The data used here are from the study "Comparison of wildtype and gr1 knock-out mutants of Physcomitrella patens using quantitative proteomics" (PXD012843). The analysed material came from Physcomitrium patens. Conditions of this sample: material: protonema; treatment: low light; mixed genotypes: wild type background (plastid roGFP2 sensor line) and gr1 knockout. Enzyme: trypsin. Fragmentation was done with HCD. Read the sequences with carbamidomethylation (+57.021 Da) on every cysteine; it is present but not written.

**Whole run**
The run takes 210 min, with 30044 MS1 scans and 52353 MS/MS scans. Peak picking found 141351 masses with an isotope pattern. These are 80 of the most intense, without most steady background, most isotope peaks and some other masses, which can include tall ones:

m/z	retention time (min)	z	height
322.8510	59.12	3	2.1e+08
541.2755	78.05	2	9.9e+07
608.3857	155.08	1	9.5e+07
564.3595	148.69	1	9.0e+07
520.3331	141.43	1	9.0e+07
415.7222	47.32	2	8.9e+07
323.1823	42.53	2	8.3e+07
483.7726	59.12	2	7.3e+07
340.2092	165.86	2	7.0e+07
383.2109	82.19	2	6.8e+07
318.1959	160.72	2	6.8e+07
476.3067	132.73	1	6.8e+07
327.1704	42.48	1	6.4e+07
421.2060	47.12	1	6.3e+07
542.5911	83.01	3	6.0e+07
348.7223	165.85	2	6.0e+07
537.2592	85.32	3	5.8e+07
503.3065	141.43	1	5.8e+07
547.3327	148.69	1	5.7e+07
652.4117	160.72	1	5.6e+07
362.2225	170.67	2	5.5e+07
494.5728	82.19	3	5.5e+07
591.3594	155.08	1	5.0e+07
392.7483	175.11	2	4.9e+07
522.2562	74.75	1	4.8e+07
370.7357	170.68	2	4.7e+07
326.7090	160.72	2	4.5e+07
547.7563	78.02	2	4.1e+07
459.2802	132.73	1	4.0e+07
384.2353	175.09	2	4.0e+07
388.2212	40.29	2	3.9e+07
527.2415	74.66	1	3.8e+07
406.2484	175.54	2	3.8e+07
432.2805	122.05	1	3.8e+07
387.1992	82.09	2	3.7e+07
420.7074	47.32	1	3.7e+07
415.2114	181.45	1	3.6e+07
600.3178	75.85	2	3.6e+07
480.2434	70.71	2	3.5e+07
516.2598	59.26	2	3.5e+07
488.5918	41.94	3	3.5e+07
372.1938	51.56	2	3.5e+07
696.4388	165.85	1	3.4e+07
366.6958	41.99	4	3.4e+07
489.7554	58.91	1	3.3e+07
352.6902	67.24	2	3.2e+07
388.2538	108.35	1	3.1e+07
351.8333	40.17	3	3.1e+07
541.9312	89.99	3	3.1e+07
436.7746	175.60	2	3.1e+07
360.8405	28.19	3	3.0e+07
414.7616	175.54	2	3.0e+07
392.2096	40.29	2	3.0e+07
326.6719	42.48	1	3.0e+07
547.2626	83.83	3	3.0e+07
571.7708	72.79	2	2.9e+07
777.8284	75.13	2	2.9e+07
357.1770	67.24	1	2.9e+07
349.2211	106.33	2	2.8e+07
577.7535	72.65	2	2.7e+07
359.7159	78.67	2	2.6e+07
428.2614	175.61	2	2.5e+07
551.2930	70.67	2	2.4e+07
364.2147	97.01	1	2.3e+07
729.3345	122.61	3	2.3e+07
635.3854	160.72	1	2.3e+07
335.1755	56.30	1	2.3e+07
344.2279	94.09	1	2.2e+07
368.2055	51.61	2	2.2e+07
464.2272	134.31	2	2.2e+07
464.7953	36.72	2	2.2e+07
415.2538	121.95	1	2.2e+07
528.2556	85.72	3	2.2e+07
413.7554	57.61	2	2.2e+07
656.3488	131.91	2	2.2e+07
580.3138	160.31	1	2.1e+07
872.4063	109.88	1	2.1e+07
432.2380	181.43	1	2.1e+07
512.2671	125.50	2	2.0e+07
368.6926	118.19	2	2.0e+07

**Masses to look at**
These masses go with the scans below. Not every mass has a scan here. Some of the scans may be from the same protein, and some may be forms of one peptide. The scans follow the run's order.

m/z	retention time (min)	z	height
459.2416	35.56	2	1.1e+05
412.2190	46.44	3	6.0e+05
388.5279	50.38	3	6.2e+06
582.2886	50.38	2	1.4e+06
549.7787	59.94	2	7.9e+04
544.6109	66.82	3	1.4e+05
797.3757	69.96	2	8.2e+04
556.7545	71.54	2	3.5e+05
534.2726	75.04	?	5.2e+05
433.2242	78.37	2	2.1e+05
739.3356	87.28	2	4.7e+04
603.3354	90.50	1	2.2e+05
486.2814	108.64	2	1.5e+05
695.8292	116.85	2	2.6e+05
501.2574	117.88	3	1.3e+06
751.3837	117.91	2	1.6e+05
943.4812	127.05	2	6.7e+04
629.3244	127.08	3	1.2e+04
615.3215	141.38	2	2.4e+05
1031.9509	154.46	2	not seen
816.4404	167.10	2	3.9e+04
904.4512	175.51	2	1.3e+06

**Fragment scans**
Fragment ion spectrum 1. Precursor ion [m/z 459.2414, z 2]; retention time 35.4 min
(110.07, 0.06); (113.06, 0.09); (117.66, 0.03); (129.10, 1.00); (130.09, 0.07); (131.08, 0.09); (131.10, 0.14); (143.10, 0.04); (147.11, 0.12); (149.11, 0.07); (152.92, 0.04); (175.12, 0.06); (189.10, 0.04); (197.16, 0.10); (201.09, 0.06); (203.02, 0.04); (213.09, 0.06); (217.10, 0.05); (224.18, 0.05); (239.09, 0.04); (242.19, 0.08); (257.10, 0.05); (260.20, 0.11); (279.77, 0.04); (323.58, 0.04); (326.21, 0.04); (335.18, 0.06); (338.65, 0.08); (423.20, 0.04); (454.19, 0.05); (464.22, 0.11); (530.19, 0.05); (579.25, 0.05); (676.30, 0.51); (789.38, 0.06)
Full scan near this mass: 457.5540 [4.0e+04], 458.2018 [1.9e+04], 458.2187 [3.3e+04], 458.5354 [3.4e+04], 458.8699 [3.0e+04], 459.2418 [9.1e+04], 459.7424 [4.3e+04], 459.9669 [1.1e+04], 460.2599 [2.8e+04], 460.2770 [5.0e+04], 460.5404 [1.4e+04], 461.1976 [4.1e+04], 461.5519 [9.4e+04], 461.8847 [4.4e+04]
Candidate peptides:
#1 KIPDEGMK | confident
Fragment matches:
ion	m/z
y1-H2O	129.10
y1-NH3	130.09
y1	147.11
b2-H2O	224.18
b2	242.19
y3	335.18
y6++	338.65
y4	464.22
internal PDEGM	530.19
y5	579.25
y6	676.30
y7	789.38

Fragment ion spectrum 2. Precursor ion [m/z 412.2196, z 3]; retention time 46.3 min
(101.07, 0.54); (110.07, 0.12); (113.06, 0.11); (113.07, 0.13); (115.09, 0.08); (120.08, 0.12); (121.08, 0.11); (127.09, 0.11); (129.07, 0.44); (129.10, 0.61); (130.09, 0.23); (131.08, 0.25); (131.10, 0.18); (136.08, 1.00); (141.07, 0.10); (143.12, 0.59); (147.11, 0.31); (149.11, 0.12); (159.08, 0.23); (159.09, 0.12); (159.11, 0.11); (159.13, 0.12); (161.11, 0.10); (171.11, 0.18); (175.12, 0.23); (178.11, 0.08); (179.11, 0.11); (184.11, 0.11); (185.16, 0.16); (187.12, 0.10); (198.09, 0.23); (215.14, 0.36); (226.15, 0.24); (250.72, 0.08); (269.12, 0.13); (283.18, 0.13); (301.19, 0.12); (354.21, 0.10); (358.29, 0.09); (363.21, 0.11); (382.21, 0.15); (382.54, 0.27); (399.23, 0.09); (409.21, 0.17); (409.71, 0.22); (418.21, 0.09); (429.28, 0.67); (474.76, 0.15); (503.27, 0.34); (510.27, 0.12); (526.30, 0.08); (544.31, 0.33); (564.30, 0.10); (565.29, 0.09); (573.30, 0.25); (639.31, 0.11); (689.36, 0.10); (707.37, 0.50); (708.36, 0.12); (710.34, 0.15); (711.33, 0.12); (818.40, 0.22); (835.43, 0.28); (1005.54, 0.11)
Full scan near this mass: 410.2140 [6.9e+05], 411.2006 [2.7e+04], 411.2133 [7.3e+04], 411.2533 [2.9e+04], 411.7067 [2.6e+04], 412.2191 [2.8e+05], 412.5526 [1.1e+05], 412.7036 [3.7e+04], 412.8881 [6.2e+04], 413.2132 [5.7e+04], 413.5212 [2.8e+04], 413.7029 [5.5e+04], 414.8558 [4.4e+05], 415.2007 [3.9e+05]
Candidate peptides:
#1 AGTGLQYDGPKK | confident
Fragment matches:
ion	m/z
a2	101.07
b2	129.07
y1-H2O	129.10
y1-NH3	130.09
internal GT-CO	131.08
imm(Y)	136.08
internal GT-H2O	141.07
internal GL-CO	143.12
y1	147.11
internal GT	159.08
internal GL	171.11
y4++	215.14
internal PK	226.15
b4-H2O	269.12
internal GPK	283.18
b5-H2O	382.21
y7-H2O++	409.21
y7-NH3++	409.71
y7++	418.21
y4	429.28
y8++	474.76
y9++	503.27
b6-H2O	510.27
y5-H2O	526.30
y5	544.31
y11-H2O++	573.30
y6-H2O	689.36
y6	707.37
y7-NH3	818.40
y7	835.43
y9	1005.54

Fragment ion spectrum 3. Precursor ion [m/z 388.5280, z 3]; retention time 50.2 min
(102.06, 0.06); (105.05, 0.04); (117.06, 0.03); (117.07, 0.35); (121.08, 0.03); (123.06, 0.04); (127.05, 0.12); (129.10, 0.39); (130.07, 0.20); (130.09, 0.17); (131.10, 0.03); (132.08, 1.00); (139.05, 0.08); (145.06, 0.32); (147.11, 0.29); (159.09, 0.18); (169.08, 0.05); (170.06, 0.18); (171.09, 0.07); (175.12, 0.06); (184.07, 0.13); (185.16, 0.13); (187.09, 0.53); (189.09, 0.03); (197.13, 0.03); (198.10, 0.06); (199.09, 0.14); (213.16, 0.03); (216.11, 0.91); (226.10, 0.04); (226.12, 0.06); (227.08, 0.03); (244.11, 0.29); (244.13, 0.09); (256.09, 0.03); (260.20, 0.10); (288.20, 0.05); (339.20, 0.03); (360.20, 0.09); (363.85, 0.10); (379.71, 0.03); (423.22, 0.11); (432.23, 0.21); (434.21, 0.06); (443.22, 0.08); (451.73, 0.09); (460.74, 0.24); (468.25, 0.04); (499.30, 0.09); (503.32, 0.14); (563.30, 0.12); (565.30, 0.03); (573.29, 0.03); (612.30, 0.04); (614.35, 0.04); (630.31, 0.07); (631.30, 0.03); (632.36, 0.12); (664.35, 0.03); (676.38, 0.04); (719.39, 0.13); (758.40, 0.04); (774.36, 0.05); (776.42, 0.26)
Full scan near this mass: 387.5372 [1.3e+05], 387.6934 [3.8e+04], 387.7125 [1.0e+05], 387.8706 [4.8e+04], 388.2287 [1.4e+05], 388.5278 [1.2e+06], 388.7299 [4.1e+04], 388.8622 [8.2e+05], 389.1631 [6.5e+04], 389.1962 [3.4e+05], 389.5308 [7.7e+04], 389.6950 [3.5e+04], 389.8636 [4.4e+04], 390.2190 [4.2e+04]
Candidate peptides:
#1 GWGSGSEDKLK | confident
Fragment matches:
ion	m/z
imm(E)	102.06
y1-H2O	129.10
y1-NH3	130.09
y1	147.11
imm(W)	159.09
a2	216.11
b2-H2O	226.10
b2	244.11
y2	260.20
y6++	360.20
y7-H2O++	379.71
y8-H2O++	423.22
y8++	432.23
y9-H2O++	451.73
y9++	460.74
y4	503.32
y5-H2O	614.35
y5	632.36
y6	719.39
y7-H2O	758.40
y7	776.42

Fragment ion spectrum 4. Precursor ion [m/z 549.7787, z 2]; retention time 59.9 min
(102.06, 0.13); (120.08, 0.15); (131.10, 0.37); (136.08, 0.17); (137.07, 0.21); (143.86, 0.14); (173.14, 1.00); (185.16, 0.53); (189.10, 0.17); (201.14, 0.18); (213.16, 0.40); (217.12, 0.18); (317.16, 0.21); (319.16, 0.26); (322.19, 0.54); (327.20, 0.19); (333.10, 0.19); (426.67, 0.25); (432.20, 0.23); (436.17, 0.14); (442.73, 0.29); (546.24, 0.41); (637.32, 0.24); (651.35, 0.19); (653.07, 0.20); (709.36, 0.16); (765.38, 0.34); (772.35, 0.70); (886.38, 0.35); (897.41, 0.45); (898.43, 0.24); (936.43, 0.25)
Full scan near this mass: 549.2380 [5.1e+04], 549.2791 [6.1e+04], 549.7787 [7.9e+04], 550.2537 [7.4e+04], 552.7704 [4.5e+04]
Candidate peptides:
#1 VLNPENPCR | probable
Fragment matches:
ion	m/z
imm(E)	102.06
a2	185.16
b2	213.16
b3	327.20
y3	432.20
y4	546.24
y6	772.35
y7	886.38

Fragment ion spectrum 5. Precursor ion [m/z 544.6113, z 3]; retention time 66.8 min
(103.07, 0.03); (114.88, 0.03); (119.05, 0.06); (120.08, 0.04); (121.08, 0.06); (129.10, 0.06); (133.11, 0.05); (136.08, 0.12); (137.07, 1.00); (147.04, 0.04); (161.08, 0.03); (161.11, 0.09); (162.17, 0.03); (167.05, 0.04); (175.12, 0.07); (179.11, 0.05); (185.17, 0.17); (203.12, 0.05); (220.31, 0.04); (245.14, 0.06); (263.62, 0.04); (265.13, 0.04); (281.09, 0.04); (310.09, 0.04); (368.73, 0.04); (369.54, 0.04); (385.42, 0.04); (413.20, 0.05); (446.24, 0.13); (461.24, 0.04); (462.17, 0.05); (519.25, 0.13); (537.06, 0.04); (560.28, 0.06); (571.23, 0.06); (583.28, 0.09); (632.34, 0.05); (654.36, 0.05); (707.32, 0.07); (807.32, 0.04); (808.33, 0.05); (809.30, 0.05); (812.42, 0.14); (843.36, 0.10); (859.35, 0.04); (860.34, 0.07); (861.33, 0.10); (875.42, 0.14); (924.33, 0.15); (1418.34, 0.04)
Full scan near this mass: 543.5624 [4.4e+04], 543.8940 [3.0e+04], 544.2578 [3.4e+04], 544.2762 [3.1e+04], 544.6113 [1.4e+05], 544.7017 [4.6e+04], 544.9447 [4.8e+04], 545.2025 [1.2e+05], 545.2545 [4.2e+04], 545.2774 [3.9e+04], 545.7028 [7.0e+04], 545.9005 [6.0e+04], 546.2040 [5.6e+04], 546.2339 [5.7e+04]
Candidate peptides:
#1 RPITADSALM[Oxidation]NPSSR | probable
Fragment matches:
ion	m/z
y1	175.12
y4	446.24
y5	560.28
b6	654.36
y6	707.32
b8	812.42

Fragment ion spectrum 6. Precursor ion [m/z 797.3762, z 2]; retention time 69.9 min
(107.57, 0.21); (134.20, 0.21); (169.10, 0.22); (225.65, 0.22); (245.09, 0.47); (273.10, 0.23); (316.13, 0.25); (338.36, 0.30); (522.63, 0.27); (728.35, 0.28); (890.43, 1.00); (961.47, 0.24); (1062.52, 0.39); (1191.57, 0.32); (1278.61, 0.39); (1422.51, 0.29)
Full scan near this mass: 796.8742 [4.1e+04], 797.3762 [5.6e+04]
Candidate peptides:
#1 M[Oxidation]PASQTAPASEYAPR with an M+1 precursor | probable
Fragment matches:
ion	m/z
b2	245.09
b3	316.13
y8	890.43
y9	961.47
y10	1062.52

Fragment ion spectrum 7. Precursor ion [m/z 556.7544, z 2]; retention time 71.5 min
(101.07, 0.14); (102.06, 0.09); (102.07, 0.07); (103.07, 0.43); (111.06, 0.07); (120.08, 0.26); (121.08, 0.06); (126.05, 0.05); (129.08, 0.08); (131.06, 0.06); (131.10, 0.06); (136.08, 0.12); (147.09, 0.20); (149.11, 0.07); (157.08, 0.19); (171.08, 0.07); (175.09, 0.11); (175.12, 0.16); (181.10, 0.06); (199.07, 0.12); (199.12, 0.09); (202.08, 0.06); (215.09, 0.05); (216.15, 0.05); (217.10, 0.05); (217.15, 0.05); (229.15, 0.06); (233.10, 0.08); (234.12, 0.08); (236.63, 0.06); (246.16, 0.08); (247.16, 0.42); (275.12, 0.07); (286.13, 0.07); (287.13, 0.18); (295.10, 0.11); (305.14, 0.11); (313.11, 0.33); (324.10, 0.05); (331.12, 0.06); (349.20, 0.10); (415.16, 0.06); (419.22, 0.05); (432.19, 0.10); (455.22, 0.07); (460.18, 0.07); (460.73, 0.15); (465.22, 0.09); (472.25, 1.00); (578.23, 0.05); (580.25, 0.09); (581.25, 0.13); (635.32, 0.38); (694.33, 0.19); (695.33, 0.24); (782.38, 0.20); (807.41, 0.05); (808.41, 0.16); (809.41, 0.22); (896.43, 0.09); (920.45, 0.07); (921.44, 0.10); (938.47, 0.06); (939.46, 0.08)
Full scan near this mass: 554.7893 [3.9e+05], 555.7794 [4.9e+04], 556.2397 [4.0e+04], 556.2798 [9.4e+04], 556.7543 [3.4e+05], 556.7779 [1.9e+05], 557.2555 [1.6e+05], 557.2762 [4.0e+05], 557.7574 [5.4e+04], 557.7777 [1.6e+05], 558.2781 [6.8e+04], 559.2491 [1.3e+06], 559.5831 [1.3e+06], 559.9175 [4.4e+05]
Candidate peptides:
#1 ESNFYPAER | confident
Fragment matches:
ion	m/z
a1	102.06
imm(F)	120.08
imm(Y)	136.08
y1	175.12
b2-H2O	199.07
y4++	236.63
b3-H2O	313.11
b3	331.12
y4-NH3	455.22
b4-H2O	460.18
y4	472.25
y5	635.32
y6	782.38
y7	896.43

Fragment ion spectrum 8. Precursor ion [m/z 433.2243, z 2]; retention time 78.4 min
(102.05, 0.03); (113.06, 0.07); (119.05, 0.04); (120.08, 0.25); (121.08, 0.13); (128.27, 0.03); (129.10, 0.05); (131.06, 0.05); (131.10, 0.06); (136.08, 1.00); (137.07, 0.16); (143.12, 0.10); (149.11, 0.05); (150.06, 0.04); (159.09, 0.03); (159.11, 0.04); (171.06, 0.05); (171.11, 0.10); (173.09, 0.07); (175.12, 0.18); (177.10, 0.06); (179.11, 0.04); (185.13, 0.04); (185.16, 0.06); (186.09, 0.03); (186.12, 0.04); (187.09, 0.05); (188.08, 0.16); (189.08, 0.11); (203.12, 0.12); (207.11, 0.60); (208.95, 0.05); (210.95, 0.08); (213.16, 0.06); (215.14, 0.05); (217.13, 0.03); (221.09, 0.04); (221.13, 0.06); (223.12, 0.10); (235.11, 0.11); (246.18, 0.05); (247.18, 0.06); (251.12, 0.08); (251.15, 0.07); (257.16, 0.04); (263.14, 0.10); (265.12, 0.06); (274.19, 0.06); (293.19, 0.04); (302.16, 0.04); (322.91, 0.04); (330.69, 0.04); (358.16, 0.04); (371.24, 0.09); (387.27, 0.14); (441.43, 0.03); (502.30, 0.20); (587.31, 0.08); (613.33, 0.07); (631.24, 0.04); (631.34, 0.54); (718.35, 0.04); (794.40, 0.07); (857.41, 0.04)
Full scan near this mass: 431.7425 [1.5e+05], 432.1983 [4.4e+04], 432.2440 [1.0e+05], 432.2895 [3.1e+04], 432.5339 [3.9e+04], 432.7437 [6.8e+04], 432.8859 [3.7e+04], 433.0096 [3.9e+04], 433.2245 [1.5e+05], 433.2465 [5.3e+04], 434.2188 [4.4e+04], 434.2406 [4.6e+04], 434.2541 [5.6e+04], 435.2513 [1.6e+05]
Candidate peptides:
#1 AYEDLVR | confident
Fragment matches:
ion	m/z
imm(E)	102.05
imm(Y)	136.08
y1	175.12
internal LV-CO	185.16
a2	207.11
internal LV	213.16
b2	235.11
y2-NH3	257.16
y2	274.19
internal EDL	358.16
y3	387.27
y4	502.30
y5-H2O	613.33
y5	631.34
y6	794.40

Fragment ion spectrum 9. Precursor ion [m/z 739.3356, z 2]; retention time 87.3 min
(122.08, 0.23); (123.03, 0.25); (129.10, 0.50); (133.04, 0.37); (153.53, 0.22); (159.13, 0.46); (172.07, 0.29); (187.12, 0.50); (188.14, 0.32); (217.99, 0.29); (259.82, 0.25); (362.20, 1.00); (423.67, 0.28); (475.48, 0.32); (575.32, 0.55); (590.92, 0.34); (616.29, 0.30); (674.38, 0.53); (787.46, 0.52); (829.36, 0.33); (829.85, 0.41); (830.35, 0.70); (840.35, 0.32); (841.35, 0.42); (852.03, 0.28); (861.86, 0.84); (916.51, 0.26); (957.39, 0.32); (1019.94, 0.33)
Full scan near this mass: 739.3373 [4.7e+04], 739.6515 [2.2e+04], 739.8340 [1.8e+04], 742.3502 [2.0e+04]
Candidate peptides:
#1 GNCDDELVNVTNK | confident
Fragment matches:
ion	m/z
y1-H2O	129.10
imm(C(cam))	133.04
b2	172.07
y3	362.20
y5	575.32
y6	674.38
y7	787.46
y8	916.51

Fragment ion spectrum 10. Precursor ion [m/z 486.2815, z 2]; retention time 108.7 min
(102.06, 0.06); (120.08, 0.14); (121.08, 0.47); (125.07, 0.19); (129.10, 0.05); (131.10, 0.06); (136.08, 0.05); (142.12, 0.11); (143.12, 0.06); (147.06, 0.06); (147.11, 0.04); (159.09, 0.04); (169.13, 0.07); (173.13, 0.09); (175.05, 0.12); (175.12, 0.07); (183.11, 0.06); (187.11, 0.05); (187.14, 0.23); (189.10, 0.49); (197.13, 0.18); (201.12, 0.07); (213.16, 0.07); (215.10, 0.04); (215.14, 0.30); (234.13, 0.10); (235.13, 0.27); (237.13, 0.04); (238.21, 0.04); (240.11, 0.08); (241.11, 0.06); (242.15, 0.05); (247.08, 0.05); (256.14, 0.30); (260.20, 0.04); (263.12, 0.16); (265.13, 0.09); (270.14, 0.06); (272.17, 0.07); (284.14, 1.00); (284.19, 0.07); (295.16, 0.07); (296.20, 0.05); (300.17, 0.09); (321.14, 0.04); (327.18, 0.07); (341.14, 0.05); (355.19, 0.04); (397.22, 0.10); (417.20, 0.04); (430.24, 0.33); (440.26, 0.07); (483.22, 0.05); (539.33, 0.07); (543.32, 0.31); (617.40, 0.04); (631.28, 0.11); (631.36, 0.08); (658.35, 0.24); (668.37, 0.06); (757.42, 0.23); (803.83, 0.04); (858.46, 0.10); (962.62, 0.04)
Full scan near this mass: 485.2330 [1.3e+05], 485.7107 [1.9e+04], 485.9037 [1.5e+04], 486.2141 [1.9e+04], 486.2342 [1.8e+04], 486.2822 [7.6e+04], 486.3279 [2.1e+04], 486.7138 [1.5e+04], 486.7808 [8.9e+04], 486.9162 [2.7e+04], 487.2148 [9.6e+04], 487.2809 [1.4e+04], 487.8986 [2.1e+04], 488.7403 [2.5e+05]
Candidate peptides:
#1 LTVDLPSAR | confident
Fragment matches:
ion	m/z
y1	175.12
a2	187.14
b2-H2O	197.13
b2	215.14
b3-H2O	296.20
y4	430.24
y5	543.32
y6	658.35
y7	757.42
y8	858.46

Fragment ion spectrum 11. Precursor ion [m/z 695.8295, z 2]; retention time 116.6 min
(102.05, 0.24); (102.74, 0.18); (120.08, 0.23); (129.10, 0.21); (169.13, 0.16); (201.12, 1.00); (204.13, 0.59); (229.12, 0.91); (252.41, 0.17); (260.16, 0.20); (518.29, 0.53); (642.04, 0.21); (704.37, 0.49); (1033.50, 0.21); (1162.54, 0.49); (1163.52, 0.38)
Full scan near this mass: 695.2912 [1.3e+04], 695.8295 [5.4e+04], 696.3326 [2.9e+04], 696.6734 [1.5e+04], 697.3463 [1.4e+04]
Candidate peptides:
#1 VEEDDVWSQVGK | probable
Fragment matches:
ion	m/z
imm(E)	102.05
y1-H2O	129.10
a2	201.12
y2	204.13
b2	229.12
y5	518.29
y6	704.37
y9	1033.50
y10	1162.54

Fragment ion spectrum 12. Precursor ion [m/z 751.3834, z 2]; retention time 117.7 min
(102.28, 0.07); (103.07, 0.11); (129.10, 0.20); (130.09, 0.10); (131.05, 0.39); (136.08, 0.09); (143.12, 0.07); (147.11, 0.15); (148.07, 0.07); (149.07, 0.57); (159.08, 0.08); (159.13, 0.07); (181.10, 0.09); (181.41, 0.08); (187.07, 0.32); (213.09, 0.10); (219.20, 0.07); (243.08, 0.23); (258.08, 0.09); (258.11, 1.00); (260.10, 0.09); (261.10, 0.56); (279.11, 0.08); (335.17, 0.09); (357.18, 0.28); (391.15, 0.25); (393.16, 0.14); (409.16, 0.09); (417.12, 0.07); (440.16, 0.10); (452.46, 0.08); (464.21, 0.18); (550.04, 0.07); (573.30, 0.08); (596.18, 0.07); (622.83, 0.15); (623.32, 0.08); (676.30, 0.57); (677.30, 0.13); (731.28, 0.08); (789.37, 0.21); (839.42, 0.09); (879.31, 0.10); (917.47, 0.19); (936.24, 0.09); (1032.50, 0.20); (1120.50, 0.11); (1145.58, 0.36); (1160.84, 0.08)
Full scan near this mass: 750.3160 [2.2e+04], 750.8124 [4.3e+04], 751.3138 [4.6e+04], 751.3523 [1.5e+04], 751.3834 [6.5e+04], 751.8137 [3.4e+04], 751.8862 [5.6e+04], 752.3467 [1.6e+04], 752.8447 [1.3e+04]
Compared with scan 1, the neutral mass is about 584.28 Da heavier. The peaks in common include scan 1's y1, y3, y4, y6 and y7.
Candidate peptides:
#1 DAAVLDKIPDEGMK | confident
Fragment matches:
ion	m/z
y1-H2O	129.10
y1-NH3	130.09
y1	147.11
a2	159.08
b2	187.07
internal PD	213.09
b3	258.11
y3	335.17
b4	357.18
y4	464.21
y10++	573.30
y11++	622.83
y6	676.30
y7	789.37
y8	917.47
y9	1032.50
y10	1145.58

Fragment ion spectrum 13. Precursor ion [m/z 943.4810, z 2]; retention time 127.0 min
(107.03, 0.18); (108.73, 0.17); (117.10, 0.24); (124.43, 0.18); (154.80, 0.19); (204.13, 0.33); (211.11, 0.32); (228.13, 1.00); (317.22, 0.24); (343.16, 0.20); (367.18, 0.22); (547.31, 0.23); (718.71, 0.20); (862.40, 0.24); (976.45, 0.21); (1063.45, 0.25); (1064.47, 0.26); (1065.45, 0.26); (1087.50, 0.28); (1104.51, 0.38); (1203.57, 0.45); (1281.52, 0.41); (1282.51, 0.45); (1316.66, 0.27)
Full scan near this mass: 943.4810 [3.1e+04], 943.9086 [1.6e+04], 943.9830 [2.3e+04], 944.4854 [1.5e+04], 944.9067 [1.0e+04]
Candidate peptides:
#1 VQAGDVLVQNEADTELGK | confident
Fragment matches:
ion	m/z
y2	204.13
b2-NH3	211.11
b2	228.13
y3	317.22
y5	547.31
y8	862.40
y9	976.45
y10-NH3	1087.50
y10	1104.51
y11	1203.57
y12	1316.66

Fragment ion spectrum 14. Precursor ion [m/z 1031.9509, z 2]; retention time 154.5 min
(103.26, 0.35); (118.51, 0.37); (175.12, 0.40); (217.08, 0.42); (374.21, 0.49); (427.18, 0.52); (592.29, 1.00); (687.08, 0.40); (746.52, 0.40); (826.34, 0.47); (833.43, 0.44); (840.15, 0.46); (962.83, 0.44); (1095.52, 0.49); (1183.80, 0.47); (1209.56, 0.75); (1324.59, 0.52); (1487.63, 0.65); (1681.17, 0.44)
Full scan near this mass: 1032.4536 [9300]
Candidate peptides:
#1 ESIDMYDNFDQISMAQR | confident
Fragment matches:
ion	m/z
y1	175.12
b2	217.08
y3	374.21
b4-H2O	427.18
y5	592.29
y7	833.43
y9	1095.52
y10	1209.56
y11	1324.59

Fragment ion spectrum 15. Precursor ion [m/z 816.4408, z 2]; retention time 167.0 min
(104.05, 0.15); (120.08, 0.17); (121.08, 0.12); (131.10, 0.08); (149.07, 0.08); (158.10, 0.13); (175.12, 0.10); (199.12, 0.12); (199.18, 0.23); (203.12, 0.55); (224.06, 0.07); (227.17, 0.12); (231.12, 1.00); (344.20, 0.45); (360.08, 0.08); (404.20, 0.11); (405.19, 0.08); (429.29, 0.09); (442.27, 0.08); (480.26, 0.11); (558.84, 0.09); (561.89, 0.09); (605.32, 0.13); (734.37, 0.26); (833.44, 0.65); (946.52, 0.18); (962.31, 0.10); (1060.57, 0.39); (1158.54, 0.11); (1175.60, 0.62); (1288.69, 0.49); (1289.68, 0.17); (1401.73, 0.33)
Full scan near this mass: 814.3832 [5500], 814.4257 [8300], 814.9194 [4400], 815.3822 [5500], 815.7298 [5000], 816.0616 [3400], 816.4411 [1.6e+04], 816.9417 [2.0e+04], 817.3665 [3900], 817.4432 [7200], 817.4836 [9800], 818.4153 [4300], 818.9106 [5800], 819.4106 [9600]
Candidate peptides:
#1 MVLIDNIVEETSLR | confident
Fragment matches:
ion	m/z
imm(M)	104.05
y1	175.12
internal LI-CO	199.18
a2	203.12
internal LI	227.17
b2	231.12
b3	344.20
y5	605.32
y6	734.37
y7	833.44
y8	946.52
y9	1060.57
y10	1175.60

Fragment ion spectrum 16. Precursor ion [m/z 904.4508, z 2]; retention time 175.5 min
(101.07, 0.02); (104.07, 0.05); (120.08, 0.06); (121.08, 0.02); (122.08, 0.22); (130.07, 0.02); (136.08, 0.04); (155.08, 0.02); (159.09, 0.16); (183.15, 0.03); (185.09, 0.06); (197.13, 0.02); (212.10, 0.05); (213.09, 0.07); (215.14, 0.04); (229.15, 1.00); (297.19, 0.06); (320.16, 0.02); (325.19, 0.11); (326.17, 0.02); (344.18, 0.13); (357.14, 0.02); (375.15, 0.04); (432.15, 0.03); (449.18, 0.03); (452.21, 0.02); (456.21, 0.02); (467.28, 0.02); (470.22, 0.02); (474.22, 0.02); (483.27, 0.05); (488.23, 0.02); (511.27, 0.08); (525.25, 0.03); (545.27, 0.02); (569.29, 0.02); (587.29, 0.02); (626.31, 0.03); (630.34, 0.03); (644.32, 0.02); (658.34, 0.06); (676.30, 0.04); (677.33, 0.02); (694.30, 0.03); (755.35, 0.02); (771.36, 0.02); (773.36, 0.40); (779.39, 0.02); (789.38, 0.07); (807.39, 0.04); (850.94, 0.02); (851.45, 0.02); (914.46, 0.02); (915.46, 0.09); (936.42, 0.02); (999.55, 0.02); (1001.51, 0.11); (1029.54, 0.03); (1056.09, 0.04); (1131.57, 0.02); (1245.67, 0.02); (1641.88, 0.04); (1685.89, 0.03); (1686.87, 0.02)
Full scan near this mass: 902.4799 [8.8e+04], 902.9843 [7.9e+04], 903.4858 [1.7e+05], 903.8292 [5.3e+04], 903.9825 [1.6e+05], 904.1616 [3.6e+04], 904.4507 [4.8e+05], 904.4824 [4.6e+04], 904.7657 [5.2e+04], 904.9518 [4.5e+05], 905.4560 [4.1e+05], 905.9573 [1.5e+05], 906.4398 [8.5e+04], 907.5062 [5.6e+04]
Candidate peptides:
#1 LTGTDVGYPGGLWFDPL | confident
Fragment matches:
ion	m/z
imm(F)	120.08
imm(Y)	136.08
internal PG	155.08
imm(W)	159.09
internal DP-CO	185.09
b2-H2O	197.13
internal PGG	212.10
internal DP	213.09
b2	215.14
y2	229.15
internal VGY	320.16
internal PGGL	325.19
y3-H2O	326.17
y3	344.18
internal TGTD	375.15
internal WFD	449.18
b5-H2O	470.22
b5	488.23
internal PGGLW	511.27
b6-H2O	569.29
b6	587.29
b7-H2O	626.31
b7	644.32
y5	677.33
a8	779.39
b8-H2O	789.38
b8	807.39
y9	1001.51
b12	1131.57

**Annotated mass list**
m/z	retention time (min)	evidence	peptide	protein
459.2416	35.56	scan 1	KIPDEGMK	Uncharacterized protein (A9SNX1)
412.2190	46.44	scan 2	AGTGLQYDGPKK	Photosystem II 5 kDa protein, chloroplastic (A0A2K1KHW2)
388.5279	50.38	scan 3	GWGSGSEDKLK	Chlorophyll a-b binding protein, chloroplastic (A0A2K1K0D5)
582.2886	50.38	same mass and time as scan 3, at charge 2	GWGSGSEDKLK	Chlorophyll a-b binding protein, chloroplastic (A0A2K1K0D5)
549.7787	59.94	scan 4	VLNPENPCR	a variant or close relative of Clathrin heavy chain (A9RFW2)
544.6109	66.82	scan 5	RPITADSALM[Oxidation]NPSSR	Clathrin heavy chain (A9RFW2)
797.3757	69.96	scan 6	M[Oxidation]PASQTAPASEYAPR with an M+1 precursor	Reticulon-like protein (A0A2K1KW69)
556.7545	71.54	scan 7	ESNFYPAER	Clathrin heavy chain (A9RFW2)
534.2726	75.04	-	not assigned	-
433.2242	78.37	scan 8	AYEDLVR	a variant or close relative of Clathrin heavy chain (A9RFW2)
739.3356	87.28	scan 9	GNCDDELVNVTNK	a variant or close relative of Clathrin heavy chain (A9RFW2)
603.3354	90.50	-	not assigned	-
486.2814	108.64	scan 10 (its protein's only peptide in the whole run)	LTVDLPSAR	Fe2OG dioxygenase domain-containing protein (A0A2K1LAH5) (rests on one peptide)
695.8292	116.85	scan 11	VEEDDVWSQVGK	Clathrin heavy chain (A9RFW2)
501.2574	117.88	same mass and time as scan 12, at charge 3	DAAVLDKIPDEGMK	Uncharacterized protein (A9SNX1)
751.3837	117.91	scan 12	DAAVLDKIPDEGMK	Uncharacterized protein (A9SNX1)
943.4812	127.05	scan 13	VQAGDVLVQNEADTELGK	Alcohol dehydrogenase-like C-terminal domain-containing protein (A9RSM1)
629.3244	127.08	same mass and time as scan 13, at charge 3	VQAGDVLVQNEADTELGK	Alcohol dehydrogenase-like C-terminal domain-containing protein (A9RSM1)
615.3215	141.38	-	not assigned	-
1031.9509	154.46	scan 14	ESIDMYDNFDQISMAQR	Clathrin heavy chain (A9RFW2)
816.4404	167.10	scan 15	MVLIDNIVEETSLR	Uncharacterized protein (A9SNX1)
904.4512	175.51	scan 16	LTGTDVGYPGGLWFDPL	Chlorophyll a-b binding protein, chloroplastic (A0A2K1K0D5)

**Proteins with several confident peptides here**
- Scans 1, 12 and 15: 3 peptides of Uncharacterized protein (LOC112292110, A9SNX1). These scans cover residues 28-41 and 295-308 of its 311 residues.
- Scans 3 and 16: 2 peptides of Chlorophyll a-b binding protein, chloroplastic (LOC112287541, A0A2K1K0D5). These scans cover residues 189-216 of its 289 residues.
- Scans 4, 5, 7, 8, 9, 11 and 14: 7 peptides of Clathrin heavy chain (LOC112293143, A9RFW2) or of its close relatives.